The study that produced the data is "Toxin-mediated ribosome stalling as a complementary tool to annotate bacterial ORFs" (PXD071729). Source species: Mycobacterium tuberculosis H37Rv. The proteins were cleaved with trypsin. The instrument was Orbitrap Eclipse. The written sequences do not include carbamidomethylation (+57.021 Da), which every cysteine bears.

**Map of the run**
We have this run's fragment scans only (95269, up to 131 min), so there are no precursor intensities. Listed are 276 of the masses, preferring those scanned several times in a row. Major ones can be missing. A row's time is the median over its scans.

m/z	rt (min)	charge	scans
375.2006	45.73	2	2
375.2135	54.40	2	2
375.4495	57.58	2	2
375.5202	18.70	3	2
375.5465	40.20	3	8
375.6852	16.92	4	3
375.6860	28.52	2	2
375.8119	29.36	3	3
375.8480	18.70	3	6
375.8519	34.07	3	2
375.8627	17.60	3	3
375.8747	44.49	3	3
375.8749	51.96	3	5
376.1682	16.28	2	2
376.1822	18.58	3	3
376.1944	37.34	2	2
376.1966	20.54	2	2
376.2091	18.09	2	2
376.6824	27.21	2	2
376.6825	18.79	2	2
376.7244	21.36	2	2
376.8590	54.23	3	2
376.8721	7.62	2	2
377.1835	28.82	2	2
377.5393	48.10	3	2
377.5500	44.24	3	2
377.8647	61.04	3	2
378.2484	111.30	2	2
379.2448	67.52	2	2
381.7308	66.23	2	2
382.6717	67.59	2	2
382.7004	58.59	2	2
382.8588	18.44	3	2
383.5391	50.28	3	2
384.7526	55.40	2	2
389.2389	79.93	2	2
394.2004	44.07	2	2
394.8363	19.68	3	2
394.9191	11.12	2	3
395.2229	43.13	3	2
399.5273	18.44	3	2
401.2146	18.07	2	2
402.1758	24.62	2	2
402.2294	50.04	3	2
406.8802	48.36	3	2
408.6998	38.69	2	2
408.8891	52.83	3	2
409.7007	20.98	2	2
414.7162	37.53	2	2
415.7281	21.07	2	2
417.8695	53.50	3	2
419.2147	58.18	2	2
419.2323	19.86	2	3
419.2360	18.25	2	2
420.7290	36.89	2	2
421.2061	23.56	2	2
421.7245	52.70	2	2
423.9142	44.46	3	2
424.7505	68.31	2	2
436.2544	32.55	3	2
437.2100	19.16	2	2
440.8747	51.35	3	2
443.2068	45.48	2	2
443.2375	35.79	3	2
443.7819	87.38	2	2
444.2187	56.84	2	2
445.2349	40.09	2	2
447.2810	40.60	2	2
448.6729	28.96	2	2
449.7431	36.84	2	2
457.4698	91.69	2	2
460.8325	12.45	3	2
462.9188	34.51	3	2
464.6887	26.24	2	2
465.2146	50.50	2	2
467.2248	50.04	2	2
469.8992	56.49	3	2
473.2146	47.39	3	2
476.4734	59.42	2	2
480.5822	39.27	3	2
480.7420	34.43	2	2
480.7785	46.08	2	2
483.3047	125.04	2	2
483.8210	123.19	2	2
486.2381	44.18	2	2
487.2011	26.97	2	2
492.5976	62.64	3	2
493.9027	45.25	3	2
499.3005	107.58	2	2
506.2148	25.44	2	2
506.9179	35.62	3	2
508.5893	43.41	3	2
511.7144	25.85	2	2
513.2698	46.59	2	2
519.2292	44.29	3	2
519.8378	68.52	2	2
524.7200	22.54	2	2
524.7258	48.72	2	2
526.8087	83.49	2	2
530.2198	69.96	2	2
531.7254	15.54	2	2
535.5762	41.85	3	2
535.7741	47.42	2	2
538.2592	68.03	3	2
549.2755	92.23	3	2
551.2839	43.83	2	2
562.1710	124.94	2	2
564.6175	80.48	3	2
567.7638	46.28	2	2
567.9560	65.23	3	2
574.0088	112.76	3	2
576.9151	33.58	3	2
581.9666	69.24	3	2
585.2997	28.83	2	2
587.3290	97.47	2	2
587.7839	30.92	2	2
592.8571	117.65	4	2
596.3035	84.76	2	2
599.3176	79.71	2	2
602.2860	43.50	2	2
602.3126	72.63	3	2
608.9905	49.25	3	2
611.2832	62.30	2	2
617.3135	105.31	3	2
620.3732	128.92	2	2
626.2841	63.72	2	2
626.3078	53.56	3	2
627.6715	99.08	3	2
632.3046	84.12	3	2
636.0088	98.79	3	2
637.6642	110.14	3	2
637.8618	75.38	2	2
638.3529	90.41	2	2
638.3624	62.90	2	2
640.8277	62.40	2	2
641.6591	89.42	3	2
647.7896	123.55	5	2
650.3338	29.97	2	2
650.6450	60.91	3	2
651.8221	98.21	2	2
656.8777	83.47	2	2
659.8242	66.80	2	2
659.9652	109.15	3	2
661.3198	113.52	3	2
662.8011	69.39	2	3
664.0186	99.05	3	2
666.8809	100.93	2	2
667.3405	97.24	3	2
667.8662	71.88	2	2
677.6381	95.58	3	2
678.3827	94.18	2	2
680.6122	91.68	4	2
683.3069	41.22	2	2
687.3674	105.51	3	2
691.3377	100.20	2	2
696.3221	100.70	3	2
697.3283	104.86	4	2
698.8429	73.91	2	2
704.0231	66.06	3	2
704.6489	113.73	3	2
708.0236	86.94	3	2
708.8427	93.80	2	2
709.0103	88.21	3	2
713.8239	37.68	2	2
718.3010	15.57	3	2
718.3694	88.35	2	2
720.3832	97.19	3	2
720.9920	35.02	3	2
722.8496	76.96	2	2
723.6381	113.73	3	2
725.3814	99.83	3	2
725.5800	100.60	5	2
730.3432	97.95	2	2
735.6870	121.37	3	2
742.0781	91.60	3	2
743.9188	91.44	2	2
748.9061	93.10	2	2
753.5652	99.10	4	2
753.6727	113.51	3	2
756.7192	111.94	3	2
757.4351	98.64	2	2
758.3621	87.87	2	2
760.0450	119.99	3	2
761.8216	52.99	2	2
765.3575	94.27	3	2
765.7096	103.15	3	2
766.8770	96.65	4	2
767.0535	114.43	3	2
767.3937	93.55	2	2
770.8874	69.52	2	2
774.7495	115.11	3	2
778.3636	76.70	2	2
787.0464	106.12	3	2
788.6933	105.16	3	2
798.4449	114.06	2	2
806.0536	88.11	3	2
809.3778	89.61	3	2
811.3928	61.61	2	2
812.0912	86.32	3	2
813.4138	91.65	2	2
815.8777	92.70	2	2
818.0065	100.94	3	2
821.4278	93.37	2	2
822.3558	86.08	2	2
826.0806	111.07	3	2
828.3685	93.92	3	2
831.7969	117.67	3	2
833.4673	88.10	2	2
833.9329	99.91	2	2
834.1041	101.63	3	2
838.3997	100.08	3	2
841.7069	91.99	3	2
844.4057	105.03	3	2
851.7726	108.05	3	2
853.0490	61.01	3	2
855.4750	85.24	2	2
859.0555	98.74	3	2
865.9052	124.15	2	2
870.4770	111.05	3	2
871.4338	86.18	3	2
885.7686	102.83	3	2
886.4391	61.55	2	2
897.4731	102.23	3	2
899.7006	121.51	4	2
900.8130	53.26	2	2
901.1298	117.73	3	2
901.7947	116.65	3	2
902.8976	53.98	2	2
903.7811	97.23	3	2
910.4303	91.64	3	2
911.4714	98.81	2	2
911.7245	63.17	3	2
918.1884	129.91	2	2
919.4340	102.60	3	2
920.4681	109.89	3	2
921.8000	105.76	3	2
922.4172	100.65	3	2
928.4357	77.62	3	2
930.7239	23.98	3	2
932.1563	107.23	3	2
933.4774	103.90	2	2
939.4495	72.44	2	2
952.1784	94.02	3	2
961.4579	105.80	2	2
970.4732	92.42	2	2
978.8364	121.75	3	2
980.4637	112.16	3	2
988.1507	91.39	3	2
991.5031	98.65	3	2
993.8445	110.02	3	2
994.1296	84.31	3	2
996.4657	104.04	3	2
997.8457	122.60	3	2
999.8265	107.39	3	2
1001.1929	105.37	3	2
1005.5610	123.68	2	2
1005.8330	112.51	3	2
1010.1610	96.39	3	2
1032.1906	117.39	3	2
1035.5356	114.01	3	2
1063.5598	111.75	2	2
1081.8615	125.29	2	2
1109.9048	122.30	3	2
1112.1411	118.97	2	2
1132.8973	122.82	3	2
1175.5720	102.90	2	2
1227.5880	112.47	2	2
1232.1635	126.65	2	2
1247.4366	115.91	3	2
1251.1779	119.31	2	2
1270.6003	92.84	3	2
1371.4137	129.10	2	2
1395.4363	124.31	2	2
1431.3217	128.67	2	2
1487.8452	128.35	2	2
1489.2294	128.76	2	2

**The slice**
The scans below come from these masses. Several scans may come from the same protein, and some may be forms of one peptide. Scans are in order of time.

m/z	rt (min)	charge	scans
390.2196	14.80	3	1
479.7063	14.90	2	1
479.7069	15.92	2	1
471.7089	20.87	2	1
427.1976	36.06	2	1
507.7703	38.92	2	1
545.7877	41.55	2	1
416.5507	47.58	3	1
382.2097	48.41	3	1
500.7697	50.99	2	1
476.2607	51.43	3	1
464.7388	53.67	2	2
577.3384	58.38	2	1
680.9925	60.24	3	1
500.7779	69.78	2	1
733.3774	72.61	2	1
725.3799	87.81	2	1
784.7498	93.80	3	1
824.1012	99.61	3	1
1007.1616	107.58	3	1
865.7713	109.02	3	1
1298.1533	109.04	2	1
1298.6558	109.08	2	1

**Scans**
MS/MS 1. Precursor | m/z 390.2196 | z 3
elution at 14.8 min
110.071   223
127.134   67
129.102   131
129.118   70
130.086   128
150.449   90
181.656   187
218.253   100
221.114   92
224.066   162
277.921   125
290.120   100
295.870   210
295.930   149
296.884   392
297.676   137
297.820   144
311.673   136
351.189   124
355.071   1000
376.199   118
Suggested sequence: KRAEHELGTK
Confidence in the match: 60%
Not ruled out: none close
Source protein: Glutamate synthase [NADPH] large chain (gltB, P96218), if the peptide is right
What each peak is:
H immonium 110.071
y_1-H2O 129.102
y_1-NH3 130.086
b_5^2+ 311.673
b_6^2+ 376.199

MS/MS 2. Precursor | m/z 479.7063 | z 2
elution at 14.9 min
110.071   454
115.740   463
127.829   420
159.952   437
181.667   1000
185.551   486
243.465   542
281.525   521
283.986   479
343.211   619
Suggested sequence: HESM[Oxidation]DPAR
Confidence in the match: 60%
Not ruled out: none close
Source protein: Glutamate synthase [NADPH] large chain (gltB, P96218), if the peptide is right
What each peak is:
H immonium 110.071
y_3 343.211

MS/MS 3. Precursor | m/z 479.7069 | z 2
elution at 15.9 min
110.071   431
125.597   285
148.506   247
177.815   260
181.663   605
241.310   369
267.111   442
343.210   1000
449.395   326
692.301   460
Suggested sequence: HESM[Oxidation]DPAR
Confidence in the match: 90%
Not ruled out: none close
Source protein: Glutamate synthase [NADPH] large chain (gltB, P96218)
What each peak is:
H immonium 110.071
b_2 267.111
y_3 343.210
y_6 692.301

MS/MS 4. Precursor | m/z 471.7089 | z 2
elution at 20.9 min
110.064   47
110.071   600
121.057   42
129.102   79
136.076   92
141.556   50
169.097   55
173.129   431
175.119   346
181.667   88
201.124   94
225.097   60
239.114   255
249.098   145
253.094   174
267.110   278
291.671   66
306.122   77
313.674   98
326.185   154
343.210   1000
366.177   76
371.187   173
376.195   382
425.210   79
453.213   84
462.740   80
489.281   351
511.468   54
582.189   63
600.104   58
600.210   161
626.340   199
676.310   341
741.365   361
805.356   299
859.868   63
Relative to scan 3, the neutral mass is about 16.00 Da lighter. The peaks in common include scan 3's b_2 and y_3. Moved by the same mass: that scan's y_6 to 676.310.
Suggested sequence: HESMDPAR
Confidence in the match: 95%
Not ruled out: none close
Source protein: Glutamate synthase [NADPH] large chain (gltB, P96218)
What each peak is:
H immonium 110.071
PA internal 169.097
y_1 175.119
a_2 239.114
b_2-H2O 249.098
b_2 267.110
y_3-NH3 326.185
y_3 343.210
b_5 600.210
y_6 676.310
y_7 805.356
Likely also present: TVDHISGGR, 2+, precursor 471.24. Ions: b_2 201.124, y_4 376.195, b_4 453.213, y_5 489.281, y_6 626.340, y_7 741.365

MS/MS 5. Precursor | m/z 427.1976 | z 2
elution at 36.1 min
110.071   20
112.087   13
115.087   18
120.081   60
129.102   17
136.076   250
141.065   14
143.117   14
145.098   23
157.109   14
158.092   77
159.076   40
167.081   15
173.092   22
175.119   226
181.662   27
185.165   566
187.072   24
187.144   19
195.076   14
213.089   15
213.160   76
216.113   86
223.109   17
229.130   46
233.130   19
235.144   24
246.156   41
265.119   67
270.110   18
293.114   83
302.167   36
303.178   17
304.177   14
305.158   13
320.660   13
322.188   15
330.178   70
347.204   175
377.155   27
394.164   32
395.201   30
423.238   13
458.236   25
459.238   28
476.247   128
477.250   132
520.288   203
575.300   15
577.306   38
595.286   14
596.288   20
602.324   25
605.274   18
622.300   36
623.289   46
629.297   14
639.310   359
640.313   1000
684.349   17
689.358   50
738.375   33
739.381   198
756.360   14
Suggested sequence: DAM[Oxidation]PTFR
Confidence in the match: 90%
Not ruled out: none close
Source protein: Glutamate synthase [NADPH] large chain (gltB, P96218)
What each peak is:
R-NH3 immonium 112.087
F immonium 120.081
y_1-H2O 157.109
y_1-NH3 158.092
a_2 159.076
y_1 175.119
b_2 187.072
b_3-CH4SO 270.110
y_2-H2O 304.177
y_2-NH3 305.158
y_2 322.188
precursor-CH4SO^2+ 395.201
y_3 423.238
y_4 520.288
Likely also present: LVYETAR, 2+, precursor 426.24. Ions: b_2 213.160, y_2 246.156, y_3 347.204, y_4 476.247, y_5 639.310, y_6 738.375

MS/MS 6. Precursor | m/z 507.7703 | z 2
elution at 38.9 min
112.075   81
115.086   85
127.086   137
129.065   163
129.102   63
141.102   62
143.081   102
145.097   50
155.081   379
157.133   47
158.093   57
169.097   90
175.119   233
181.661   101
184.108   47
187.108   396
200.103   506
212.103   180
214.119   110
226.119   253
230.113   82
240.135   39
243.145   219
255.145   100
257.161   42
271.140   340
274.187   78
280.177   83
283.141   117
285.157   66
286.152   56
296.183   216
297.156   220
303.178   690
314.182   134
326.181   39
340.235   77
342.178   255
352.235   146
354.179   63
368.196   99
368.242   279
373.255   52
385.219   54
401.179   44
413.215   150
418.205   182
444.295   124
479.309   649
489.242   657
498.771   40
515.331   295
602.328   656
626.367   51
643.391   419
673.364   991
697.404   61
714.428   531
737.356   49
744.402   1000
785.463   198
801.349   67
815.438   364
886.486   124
Suggested sequence: GAAAAAIADGAR
Confidence in the match: 99%
Not ruled out: none close
Source protein: Glutamate synthase [NADPH] large chain (gltB, P96218)
What each peak is:
AA-CO internal 115.086
b_2 129.065
AA internal 143.081
y_1-NH3 158.093
y_1 175.119
b_3 200.103
AAA internal 214.119
a_4 243.145
b_4 271.140
AAAA internal 285.157
y_3-NH3 286.152
y_3 303.178
a_5 314.182
b_5 342.178
a_6 385.219
y_4-NH3 401.179
b_6 413.215
y_4 418.205
y_5 489.242
precursor-H2O^2+ 498.771
y_6 602.328
y_7 673.364
y_8 744.402
y_9 815.438

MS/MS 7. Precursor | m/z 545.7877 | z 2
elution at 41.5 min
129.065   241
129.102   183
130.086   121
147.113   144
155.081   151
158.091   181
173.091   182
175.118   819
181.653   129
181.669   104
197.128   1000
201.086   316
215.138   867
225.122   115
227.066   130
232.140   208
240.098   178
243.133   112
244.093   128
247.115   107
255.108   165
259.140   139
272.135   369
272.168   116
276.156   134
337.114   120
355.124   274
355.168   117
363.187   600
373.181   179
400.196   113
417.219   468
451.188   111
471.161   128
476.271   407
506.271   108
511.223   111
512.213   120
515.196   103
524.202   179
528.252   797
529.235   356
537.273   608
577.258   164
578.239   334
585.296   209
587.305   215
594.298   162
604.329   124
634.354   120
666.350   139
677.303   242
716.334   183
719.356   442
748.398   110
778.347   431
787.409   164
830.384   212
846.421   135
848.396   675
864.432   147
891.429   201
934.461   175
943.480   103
Suggested sequence: RGEIEMVTR
Confidence in the match: 99%
Not ruled out: none close
Source protein: CinA-like protein (cinA, P9WPE3)
What each peak is:
y_1-NH3 158.091
y_1 175.118
y_2-NH3 259.140
y_4 506.271
precursor-NH3^2+ 537.273
b_5 585.296
b_6 716.334
y_6 748.398
y_8 934.461

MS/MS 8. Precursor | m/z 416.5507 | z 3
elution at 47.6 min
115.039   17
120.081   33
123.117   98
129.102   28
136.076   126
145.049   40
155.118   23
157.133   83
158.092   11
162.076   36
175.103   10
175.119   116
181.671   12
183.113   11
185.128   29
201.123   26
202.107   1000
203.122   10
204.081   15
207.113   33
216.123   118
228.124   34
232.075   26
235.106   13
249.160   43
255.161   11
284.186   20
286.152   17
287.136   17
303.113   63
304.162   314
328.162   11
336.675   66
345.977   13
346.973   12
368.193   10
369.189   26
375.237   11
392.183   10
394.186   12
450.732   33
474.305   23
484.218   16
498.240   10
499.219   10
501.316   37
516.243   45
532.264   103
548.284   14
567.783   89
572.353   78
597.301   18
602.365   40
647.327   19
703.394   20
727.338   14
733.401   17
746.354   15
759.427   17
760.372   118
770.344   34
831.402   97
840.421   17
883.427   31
Suggested sequence: LAYLDRPDER
Confidence in the match: 99%
Not ruled out: none close
Source protein: Glutamate synthase [NADPH] large chain (gltB, P96218)
What each peak is:
Y immonium 136.076
a_2 157.133
y_1-NH3 158.092
y_1 175.119
b_2 185.128
y_2-H2O 286.152
y_2-NH3 287.136
y_2 304.162
y_5-NH3^2+ 328.162
y_5^2+ 336.675
DRP internal 369.189
YLD internal 392.183
y_6^2+ 394.186
y_7^2+ 450.732
DRPD internal 484.218
y_4-NH3 499.219
y_4 516.243
y_8^2+ 532.264
YLDR internal 548.284
y_9^2+ 567.783
y_6-NH3 770.344
y_7-NH3 883.427
Likely also present: VMQVLSR, 2+, precursor 416.74. Ions: y_3 375.237, y_4 474.305, y_5 602.365, y_6 733.401

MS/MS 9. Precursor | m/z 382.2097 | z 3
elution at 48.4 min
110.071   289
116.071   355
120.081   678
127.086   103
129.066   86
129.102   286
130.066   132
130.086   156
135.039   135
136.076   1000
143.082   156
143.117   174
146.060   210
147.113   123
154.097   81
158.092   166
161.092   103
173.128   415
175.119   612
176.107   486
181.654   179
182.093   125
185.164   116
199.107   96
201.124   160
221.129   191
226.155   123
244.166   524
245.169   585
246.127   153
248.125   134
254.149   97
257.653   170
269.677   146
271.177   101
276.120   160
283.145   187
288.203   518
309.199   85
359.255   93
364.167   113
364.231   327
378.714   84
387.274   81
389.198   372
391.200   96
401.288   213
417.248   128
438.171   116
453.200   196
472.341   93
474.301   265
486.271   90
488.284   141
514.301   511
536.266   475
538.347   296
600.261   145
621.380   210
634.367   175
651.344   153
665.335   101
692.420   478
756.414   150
Suggested sequence: STTVAM[Oxidation]HLLR
Confidence in the match: 99%
Not ruled out: none close
Source protein: CinA-like protein (cinA, P9WPE3)
What each peak is:
H immonium 110.071
y_1-NH3 158.092
a_2 161.092
y_1 175.119
y_4^2+ 269.677
y_2-NH3 271.177
y_2 288.203
y_6^2+ 378.714
y_3 401.288
y_4 538.347
y_5-CH4SO 621.380
y_6-CH4SO 692.420
y_6 756.414

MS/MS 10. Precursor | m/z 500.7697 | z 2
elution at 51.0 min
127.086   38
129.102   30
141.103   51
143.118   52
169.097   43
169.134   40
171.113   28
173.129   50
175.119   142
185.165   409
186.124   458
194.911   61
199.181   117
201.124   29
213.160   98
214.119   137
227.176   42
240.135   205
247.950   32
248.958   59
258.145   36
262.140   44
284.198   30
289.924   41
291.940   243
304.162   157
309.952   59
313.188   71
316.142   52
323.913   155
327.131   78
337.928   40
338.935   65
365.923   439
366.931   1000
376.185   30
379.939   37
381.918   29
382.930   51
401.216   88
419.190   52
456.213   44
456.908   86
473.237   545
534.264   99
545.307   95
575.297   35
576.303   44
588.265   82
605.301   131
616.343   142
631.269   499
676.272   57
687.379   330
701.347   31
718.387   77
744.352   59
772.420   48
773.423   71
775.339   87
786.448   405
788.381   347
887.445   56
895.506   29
Suggested sequence: LVSLDPNDK
Confidence in the match: 99%
Not ruled out: none close
Source protein: Glutamate synthase [NADPH] large chain (gltB, P96218)
What each peak is:
y_1-H2O 129.102
a_2 185.165
b_2 213.160
y_2 262.140
DPN internal 327.131
y_3 376.185
y_4-NH3 456.213
y_4 473.237
y_5 588.265
y_6 701.347
y_7 788.381
y_8 887.445
Likely also present: NVVAAGLAER, 2+, precursor 500.28. Ions: y_1 175.119, b_2 214.119, y_2 304.162, b_3 313.188, y_5 545.307, y_6 616.343, y_7 687.379, y_8 786.448

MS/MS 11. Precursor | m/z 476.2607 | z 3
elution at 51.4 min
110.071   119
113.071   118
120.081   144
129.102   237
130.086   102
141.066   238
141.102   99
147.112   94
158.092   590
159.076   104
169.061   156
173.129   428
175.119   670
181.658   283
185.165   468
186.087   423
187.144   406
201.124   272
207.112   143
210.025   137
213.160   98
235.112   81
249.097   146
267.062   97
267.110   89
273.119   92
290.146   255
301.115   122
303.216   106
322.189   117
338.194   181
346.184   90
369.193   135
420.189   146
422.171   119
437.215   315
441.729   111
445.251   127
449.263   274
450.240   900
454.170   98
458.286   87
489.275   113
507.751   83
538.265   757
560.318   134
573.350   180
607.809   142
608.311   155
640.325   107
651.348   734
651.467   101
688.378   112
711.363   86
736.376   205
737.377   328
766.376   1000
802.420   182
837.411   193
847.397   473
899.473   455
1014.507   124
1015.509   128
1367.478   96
Relative to scan 10, this peptide measures about 426.24 Da heavier. Shared peaks include scan 10's b_2. Moved by the same mass: that scan's y_2 to 688.378 (y_6 here), y_3 to 802.420 (y_7 here), y_4 to 899.473 (y_8 here), y_5 to 1014.507 (y_9 here).
Suggested sequence: LVSLDPNDKVNGR
Confidence in the match: 99%
Not ruled out: none close
Source protein: Glutamate synthase [NADPH] large chain (gltB, P96218)
What each peak is:
y_1-NH3 158.092
y_1 175.119
a_2 185.165
b_2 213.160
y_3 346.184
y_8-NH3^2+ 441.729
y_4 445.251
y_8^2+ 450.240
y_9^2+ 507.751
y_5 573.350
y_11^2+ 607.809
y_11^2+ 13C 608.311
y_6 688.378
y_7 802.420
b_8-NH3 837.411
y_8 899.473
y_9 1014.507
y_9 13C 1015.509

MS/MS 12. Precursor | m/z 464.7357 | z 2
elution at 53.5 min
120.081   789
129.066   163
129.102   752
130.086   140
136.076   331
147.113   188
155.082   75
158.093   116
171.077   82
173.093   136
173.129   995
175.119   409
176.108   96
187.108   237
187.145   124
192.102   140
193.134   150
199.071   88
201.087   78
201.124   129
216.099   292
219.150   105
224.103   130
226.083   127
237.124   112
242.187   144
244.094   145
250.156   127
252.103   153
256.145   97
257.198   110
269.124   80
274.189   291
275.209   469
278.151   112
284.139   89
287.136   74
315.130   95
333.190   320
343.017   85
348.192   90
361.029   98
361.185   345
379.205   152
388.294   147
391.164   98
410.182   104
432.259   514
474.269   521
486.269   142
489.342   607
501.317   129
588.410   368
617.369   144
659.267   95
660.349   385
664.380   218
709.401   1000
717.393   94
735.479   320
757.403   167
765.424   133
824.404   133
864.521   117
Suggested sequence: NGPWIADR
Confidence in the match: 99%
Not ruled out: none close
Source protein: CinA-like protein (cinA, P9WPE3)
What each peak is:
y_1-NH3 158.093
y_1 175.119
b_3 269.124
y_3 361.185
y_6^2+ 379.205
y_4 474.269
y_5 660.349
y_6 757.403
Likely also present: TNAENEFVTIKK, 3+, precursor 465.25. Ions: y_1 147.113, b_2 216.099, y_2 275.209, b_3 287.136, y_3 388.294, y_4 489.342, y_5 588.410, b_6 659.267, y_6 735.479, y_7 864.521

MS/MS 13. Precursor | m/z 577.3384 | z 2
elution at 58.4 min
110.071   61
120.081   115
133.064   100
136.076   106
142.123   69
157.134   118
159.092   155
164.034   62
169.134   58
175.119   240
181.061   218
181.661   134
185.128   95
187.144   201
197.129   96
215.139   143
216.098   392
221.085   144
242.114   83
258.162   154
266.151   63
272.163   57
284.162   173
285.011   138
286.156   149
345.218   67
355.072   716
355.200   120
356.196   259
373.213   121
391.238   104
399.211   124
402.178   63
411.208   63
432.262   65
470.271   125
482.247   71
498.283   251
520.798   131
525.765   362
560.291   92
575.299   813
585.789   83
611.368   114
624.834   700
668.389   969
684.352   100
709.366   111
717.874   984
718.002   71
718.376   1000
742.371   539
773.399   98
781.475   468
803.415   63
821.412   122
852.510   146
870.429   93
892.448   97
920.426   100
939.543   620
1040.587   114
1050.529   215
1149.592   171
Suggested sequence: LTSALGIVHSR
Confidence in the match: 99%
Not ruled out: none close
Source protein: Glutamate synthase [NADPH] large chain (gltB, P96218)
What each peak is:
H immonium 110.071
y_1 175.119
a_2 187.144
b_2-H2O 197.129
b_2 215.139
SAL internal 272.163
b_3-H2O 284.162
a_4 345.218
b_4-H2O 355.200
b_4 373.213
y_7^2+ 391.238
y_3 399.211
y_9^2+ 470.271
y_4 498.283
y_10^2+ 520.798
y_5 611.368
y_6 668.389
y_7 781.475
y_8 852.510
y_9 939.543
y_10 1040.587

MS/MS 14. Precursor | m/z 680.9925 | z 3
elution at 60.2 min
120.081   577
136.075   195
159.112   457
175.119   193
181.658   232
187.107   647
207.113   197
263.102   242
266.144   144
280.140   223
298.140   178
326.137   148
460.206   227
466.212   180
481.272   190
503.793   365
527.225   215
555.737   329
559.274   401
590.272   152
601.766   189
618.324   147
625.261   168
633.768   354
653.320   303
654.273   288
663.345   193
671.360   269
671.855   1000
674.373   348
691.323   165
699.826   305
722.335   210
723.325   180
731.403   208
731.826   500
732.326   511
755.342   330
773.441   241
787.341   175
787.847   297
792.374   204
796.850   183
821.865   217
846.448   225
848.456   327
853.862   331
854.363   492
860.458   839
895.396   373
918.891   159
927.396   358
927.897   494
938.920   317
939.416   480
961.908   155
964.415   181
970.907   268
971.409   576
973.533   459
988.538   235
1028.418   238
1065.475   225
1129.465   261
Suggested sequence: HGHQVYSEDGASVDELVAK
Confidence in the match: 99%
Not ruled out: none close
Source protein: CinA-like protein (cinA, P9WPE3)
What each peak is:
Y immonium 136.075
y_3^2+ 159.112
b_5^2+ 280.140
b_4 460.206
b_9^2+ 527.225
b_10^2+ 555.737
b_5 559.274
y_6 674.373
b_6 722.335
y_7 773.441
b_16-H2O^2+ 853.862
b_16-NH3^2+ 854.363
y_8 860.458
b_18-H2O^2+ 938.920
b_18-NH3^2+ 939.416
y_10 988.538
Likely also present: VSFDEPVHTGDTTGMGSM[Oxidation]R, 3+, precursor 680.63. Ions: y_1 175.119, b_2 187.107, y_4 466.212, y_6 654.273, y_10 1028.418, y_11 1129.465

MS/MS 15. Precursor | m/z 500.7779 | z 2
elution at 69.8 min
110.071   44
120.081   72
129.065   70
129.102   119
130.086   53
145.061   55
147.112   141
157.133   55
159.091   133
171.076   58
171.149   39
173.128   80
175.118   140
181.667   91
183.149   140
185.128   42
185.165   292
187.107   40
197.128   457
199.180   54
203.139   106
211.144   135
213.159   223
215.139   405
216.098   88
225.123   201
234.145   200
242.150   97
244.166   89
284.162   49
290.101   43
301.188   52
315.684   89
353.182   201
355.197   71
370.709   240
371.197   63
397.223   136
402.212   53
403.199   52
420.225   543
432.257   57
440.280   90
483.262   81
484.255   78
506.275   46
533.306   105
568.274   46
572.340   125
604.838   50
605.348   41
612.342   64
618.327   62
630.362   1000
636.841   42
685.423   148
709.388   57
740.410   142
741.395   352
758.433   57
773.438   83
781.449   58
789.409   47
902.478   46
Suggested sequence: ELQPIWSK
Confidence in the match: 99%
Not ruled out: none close
Source protein: CinA-like protein (cinA, P9WPE3)
What each peak is:
y_1-H2O 129.102
y_1-NH3 130.086
y_1 147.112
W immonium 159.091
PI-CO internal 183.149
PI internal 211.144
a_2 215.139
b_2-H2O 225.123
y_2 234.145
LQ internal 242.150
y_5^2+ 315.684
b_3-H2O 353.182
y_6-H2O^2+ 370.709
b_3 371.197
PIW internal 397.223
y_3-H2O 402.212
y_3-NH3 403.199
y_3 420.225
PIWS internal 484.255
y_4 533.306
y_5-H2O 612.342
y_5 630.362
y_6-H2O 740.410
y_6-NH3 741.395

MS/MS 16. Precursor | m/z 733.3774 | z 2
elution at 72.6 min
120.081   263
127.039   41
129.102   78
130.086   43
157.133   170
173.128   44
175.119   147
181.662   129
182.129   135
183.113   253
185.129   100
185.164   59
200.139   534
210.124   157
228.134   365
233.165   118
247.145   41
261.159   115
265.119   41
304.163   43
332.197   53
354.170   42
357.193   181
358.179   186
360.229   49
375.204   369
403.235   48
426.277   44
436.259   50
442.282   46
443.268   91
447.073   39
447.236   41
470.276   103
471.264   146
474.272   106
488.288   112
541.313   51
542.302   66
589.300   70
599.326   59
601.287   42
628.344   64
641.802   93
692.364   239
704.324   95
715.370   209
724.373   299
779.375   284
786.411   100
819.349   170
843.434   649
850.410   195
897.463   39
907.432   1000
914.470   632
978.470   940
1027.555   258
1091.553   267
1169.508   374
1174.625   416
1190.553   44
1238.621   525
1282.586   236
Suggested sequence: QVFLAGASGM[Oxidation]ALER
Confidence in the match: 99%
Not ruled out: none close
Source protein: Glutamate synthase [NADPH] large chain (gltB, P96218)
What each peak is:
F immonium 120.081
LA-CO internal 157.133
y_1 175.119
LA internal 185.129
a_2 200.139
b_2-H2O 210.124
b_2 228.134
FL-CO internal 233.165
VF internal 247.145
FL internal 261.159
y_2 304.163
FLA internal 332.197
b_3-H2O 357.193
b_3-NH3 358.179
VFL internal 360.229
b_3 375.204
b_4-H2O 470.276
b_4-NH3 471.264
b_4 488.288
b_5-H2O 541.313
b_5-NH3 542.302
b_6-NH3 599.326
y_6-CH4SO 628.344
y_7-CH4SO 715.370
precursor-H2O^2+ 724.373
y_7 779.375
y_8-CH4SO 786.411
y_9-CH4SO 843.434
y_8 850.410
y_9 907.432
y_10-CH4SO 914.470
b_10 978.470
y_11-CH4SO 1027.555
y_11 1091.553
y_12-CH4SO 1174.625
y_12 1238.621

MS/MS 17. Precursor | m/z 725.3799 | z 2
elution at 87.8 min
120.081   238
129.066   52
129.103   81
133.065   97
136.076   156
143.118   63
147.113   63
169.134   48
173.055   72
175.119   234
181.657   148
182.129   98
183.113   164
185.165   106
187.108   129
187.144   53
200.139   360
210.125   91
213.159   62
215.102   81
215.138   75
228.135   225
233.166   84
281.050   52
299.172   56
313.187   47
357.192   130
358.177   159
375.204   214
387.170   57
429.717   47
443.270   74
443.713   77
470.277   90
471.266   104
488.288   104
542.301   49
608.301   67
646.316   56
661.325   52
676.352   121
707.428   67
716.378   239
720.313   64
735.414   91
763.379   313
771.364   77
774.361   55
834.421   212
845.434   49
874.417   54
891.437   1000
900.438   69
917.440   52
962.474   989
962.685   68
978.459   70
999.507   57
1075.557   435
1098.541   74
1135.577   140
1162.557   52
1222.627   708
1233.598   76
Relative to scan 16, the neutral mass is about 15.99 Da lighter. Shared peaks include scan 16's b_2, b_3, b_4 and y_1. Moved by the same mass: that scan's b_10 to 962.474, y_7 to 763.379, y_8 to 834.421, y_9 to 891.437, y_11 to 1075.557.
Suggested sequence: QVFLAGASGMALER
Confidence in the match: 99%
Not ruled out: none close
Source protein: Glutamate synthase [NADPH] large chain (gltB, P96218)
What each peak is:
F immonium 120.081
AG internal 129.066
y_1 175.119
a_2 200.139
b_2-H2O 210.125
b_2 228.135
LAGA internal 313.187
b_3-H2O 357.192
b_3-NH3 358.177
b_3 375.204
b_4-H2O 470.277
b_4-NH3 471.266
b_4 488.288
b_5-NH3 542.301
y_6 676.352
precursor-H2O^2+ 716.378
y_7 763.379
y_8 834.421
y_9-NH3 874.417
y_9 891.437
b_10 962.474
y_11 1075.557
y_12 1222.627

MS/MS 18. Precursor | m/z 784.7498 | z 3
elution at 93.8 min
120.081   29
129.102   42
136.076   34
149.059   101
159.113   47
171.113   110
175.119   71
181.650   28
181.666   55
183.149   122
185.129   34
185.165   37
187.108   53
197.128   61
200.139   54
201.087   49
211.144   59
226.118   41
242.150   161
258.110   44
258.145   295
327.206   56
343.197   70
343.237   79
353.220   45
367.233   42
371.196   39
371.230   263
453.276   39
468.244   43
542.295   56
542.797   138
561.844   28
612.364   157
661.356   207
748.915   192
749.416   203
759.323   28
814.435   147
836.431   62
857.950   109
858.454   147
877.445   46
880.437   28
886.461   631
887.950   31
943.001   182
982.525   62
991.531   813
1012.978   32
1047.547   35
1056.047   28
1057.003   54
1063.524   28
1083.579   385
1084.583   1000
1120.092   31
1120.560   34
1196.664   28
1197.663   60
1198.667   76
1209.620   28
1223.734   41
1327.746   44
Suggested sequence: LGAEPIGSMGTDTPVAVLSQRPR
Confidence in the match: 99%
Not ruled out: none close
Source protein: Glutamate synthase [NADPH] large chain (gltB, P96218)
What each peak is:
b_2 171.113
y_1 175.119
PI-CO internal 183.149
PV internal 197.128
AE internal 201.087
PI internal 211.144
b_3 242.150
GAE internal 258.110
a_4 343.197
PVAV internal 367.233
b_4 371.196
b_5 468.244
y_10^2+ 561.844
y_11^2+ 612.364
y_14^2+ 748.915
y_14^2+ 13C 749.416
y_15^2+ 814.435
y_16^2+ 857.950
y_16^2+ 13C 858.454
y_17-H2O^2+ 877.445
y_17^2+ 886.461
y_18^2+ 943.001
y_19-H2O^2+ 982.525
y_19^2+ 991.531
y_20-NH3^2+ 1047.547
y_20^2+ 1056.047
y_22^2+ 1120.092
y_11 1223.734
Likely also present: SVALIPQAEAAVIER, 2+, precursor 783.95. Ions: b_2 187.108, b_3 258.145, b_4 371.230, y_10 1083.579, y_11 1196.664

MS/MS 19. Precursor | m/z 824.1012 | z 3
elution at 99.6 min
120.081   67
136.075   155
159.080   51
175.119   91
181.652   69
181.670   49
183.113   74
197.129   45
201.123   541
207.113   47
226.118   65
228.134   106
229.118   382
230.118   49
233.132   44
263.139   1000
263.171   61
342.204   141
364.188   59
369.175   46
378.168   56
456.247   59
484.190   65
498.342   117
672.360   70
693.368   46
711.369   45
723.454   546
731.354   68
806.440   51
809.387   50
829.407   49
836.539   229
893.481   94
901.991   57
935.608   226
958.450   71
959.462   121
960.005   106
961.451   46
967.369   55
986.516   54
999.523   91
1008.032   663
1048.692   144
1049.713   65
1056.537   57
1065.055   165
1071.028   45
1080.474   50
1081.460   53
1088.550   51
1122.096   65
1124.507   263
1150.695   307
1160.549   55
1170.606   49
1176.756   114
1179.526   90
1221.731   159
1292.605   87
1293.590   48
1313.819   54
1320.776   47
Suggested sequence: DLLNPDQNSCHQIVLPQPILR
Confidence in the match: 99%
Not ruled out: none close
Source protein: Glutamate synthase [NADPH] large chain (gltB, P96218)
What each peak is:
y_1 175.119
a_2 201.123
PQ internal 226.118
LN internal 228.134
b_2 229.118
b_3 342.204
b_4 456.247
y_4 498.342
y_6 723.454
y_7 836.539
y_15-NH3^2+ 893.481
y_15^2+ 901.991
y_8 935.608
y_17-NH3^2+ 999.523
y_17^2+ 1008.032
y_9 1048.692
y_18-NH3^2+ 1056.537
y_18^2+ 1065.055
y_10 1176.756
y_11 1313.819

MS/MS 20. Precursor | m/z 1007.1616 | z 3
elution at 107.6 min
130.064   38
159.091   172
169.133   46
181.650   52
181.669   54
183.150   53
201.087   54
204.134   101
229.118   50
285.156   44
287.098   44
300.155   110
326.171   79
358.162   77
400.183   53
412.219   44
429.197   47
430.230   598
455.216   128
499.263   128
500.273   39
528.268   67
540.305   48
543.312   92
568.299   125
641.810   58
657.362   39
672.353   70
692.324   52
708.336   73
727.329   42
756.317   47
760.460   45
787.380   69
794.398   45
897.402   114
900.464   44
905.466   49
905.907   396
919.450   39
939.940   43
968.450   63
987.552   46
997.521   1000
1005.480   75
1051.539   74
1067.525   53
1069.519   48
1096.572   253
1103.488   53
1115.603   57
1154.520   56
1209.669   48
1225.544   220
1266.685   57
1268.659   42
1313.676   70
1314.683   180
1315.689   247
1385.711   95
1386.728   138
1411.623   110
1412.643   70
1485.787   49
Suggested sequence: ADLAAEHPYQEWLDNGLVPLDELPEGK
Confidence in the match: 99%
Not ruled out: none close
Source protein: Glutamate synthase [NADPH] large chain (gltB, P96218)
What each peak is:
W immonium 159.091
AE internal 201.087
y_2 204.134
DL internal 229.118
NGL internal 285.156
DNG internal 287.098
b_3 300.155
PLD internal 326.171
LDE internal 358.162
LDNG internal 400.183
y_4-H2O 412.219
y_4 430.230
PLDE internal 455.216
y_9^2+ 499.263
y_5 543.312
PLDEL internal 568.299
y_6 672.353
b_7 708.336
y_7 787.380
b_16-NH3^2+ 897.402
y_8 900.464
b_16^2+ 905.907
b_9 968.450
y_9 997.521
y_10 1096.572
y_11 1209.669
b_11 1225.544
y_12 1266.685
b_12 1411.623

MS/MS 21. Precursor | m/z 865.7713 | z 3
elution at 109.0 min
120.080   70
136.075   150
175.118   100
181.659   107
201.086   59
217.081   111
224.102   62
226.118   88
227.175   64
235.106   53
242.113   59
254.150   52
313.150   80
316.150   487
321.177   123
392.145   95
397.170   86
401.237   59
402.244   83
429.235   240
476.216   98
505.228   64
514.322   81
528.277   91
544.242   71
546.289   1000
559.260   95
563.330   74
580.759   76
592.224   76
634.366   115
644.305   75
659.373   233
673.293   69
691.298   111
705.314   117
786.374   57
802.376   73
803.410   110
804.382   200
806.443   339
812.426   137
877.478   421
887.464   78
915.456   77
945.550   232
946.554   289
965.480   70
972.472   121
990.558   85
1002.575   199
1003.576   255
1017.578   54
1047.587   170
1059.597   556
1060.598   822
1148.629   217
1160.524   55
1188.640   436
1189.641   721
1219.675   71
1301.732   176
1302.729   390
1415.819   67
Suggested sequence: EAVDFELPAPGSYATGIAFLPQSSK
Confidence in the match: 99%
Not ruled out: none close
Source protein: Glutamate synthase [NADPH] large chain (gltB, P96218)
What each peak is:
F immonium 120.080
Y immonium 136.075
b_2 201.086
PGS-H2O internal 224.102
APG internal 226.118
PGS internal 242.113
PQS internal 313.150
y_3 321.177
DFE internal 392.145
b_4-H2O 397.170
PGSYA internal 476.216
DFEL internal 505.228
y_5-H2O 528.277
b_5-H2O 544.242
y_5 546.289
y_6 659.373
b_6-H2O 673.293
b_6 691.298
b_7-H2O 786.374
y_16-H2O^2+ 803.410
b_7 804.382
y_7 806.443
y_16^2+ 812.426
y_8 877.478
y_18-H2O^2+ 887.464
b_9 972.472
y_9 990.558
y_10 1047.587
y_11 1148.629
y_12 1219.675
Likely also present: TDVLLEGGPTLAGAFLR, 2+, precursor 865.48. Ions: y_1 175.118, b_2 217.081, b_3 316.150, b_4 429.235, y_5 563.330, y_6 634.366, y_9 945.550, y_10 1002.575, y_11 1059.597, y_12 1188.640, y_13 1301.732

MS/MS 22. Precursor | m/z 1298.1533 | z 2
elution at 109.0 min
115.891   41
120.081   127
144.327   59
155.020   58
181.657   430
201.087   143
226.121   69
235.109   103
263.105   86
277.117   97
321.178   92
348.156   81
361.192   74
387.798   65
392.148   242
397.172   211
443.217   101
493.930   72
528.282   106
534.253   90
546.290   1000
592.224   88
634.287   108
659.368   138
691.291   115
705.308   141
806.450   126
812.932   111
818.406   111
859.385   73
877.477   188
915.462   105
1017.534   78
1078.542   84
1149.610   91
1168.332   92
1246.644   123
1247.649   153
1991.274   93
The same neutral mass as scan 21, at another charge and at about the same time. Recurring here: scan 21's b_2, b_6, y_3, y_5, y_6, y_7 and y_8.
Suggested sequence: EAVDFELPAPGSYATGIAFLPQSSK
Confidence in the match: 90%
Not ruled out: none close
Source protein: Glutamate synthase [NADPH] large chain (gltB, P96218)
What each peak is:
F immonium 120.081
b_2 201.087
PQ internal 226.121
YA internal 235.109
DF internal 263.105
FE internal 277.117
y_3 321.178
DFE internal 392.148
b_4-H2O 397.172
y_5-H2O 528.282
y_5 546.290
y_6 659.368
b_6 691.291
y_7 806.450
y_8 877.477
y_20^2+ 1017.534

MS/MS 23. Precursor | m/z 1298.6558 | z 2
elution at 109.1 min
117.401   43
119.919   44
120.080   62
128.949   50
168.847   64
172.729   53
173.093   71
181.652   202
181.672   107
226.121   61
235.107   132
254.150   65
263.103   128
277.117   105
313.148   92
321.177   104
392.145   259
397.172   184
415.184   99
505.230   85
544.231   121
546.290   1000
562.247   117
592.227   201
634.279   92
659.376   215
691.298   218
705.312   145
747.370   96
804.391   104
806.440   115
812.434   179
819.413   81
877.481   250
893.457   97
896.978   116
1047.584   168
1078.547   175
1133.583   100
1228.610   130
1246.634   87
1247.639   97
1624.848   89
Suggested sequence: EAVDFELPAPGSYATGIAFLPQSSK with an M+1 precursor
Confidence in the match: 90%
Not ruled out: none close
Source protein: Glutamate synthase [NADPH] large chain (gltB, P96218)
What each peak is:
F immonium 120.080
a_2 173.093
PQ internal 226.121
YA internal 235.107
DF internal 263.103
FE internal 277.117
y_3 321.177
DFE internal 392.145
b_4-H2O 397.172
b_4 415.184
DFEL internal 505.230
b_5-H2O 544.231
y_5 546.290
b_5 562.247
y_6 659.376
b_6 691.298
b_7 804.391
y_7 806.440
y_16^2+ 812.434
y_8 877.481
y_10 1047.584

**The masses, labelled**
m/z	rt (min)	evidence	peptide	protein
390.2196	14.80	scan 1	KRAEHELGTK (uncertain)	gltB, if the peptide is right
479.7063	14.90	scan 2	HESM[Oxidation]DPAR (uncertain)	gltB, if the peptide is right
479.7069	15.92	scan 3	HESM[Oxidation]DPAR	gltB
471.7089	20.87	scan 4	HESMDPAR	gltB
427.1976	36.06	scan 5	DAM[Oxidation]PTFR	gltB
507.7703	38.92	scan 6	GAAAAAIADGAR	gltB
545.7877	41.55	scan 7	RGEIEMVTR	cinA
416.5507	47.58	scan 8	LAYLDRPDER	gltB
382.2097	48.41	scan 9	STTVAM[Oxidation]HLLR	cinA
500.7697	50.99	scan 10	LVSLDPNDK	gltB
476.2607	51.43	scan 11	LVSLDPNDKVNGR	gltB
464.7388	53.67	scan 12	NGPWIADR	cinA
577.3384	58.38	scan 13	LTSALGIVHSR	gltB
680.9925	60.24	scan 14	HGHQVYSEDGASVDELVAK	cinA
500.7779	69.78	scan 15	ELQPIWSK	cinA
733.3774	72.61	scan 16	QVFLAGASGM[Oxidation]ALER	gltB
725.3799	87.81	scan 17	QVFLAGASGMALER	gltB
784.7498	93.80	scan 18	LGAEPIGSMGTDTPVAVLSQRPR	gltB
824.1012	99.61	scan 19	DLLNPDQNSCHQIVLPQPILR	gltB
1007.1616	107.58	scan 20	ADLAAEHPYQEWLDNGLVPLDELPEGK	gltB
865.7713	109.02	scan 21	EAVDFELPAPGSYATGIAFLPQSSK	gltB
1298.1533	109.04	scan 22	EAVDFELPAPGSYATGIAFLPQSSK	gltB
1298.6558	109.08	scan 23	EAVDFELPAPGSYATGIAFLPQSSK with an M+1 precursor	gltB

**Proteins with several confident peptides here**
- Scans 3, 4, 5, 6, 8, 10, 11, 13, 16, 17, 18, 19, 20, 21, 22 and 23: 12 peptides of Glutamate synthase [NADPH] large chain (gltB, P96218). These scans cover residues 74-98, 137-157, 218-228, 326-333, 428-454, 487-509, 547-567, 574-586, 617-628 and 790-799 of its 1527 residues. Scans 1 and 2 may belong here too.
- Scans 7, 9, 12, 14 and 15: 5 peptides of CinA-like protein (cinA, P9WPE3). These scans cover residues 25-32, 169-176, 233-241, 261-279 and 411-420 of its 430 residues.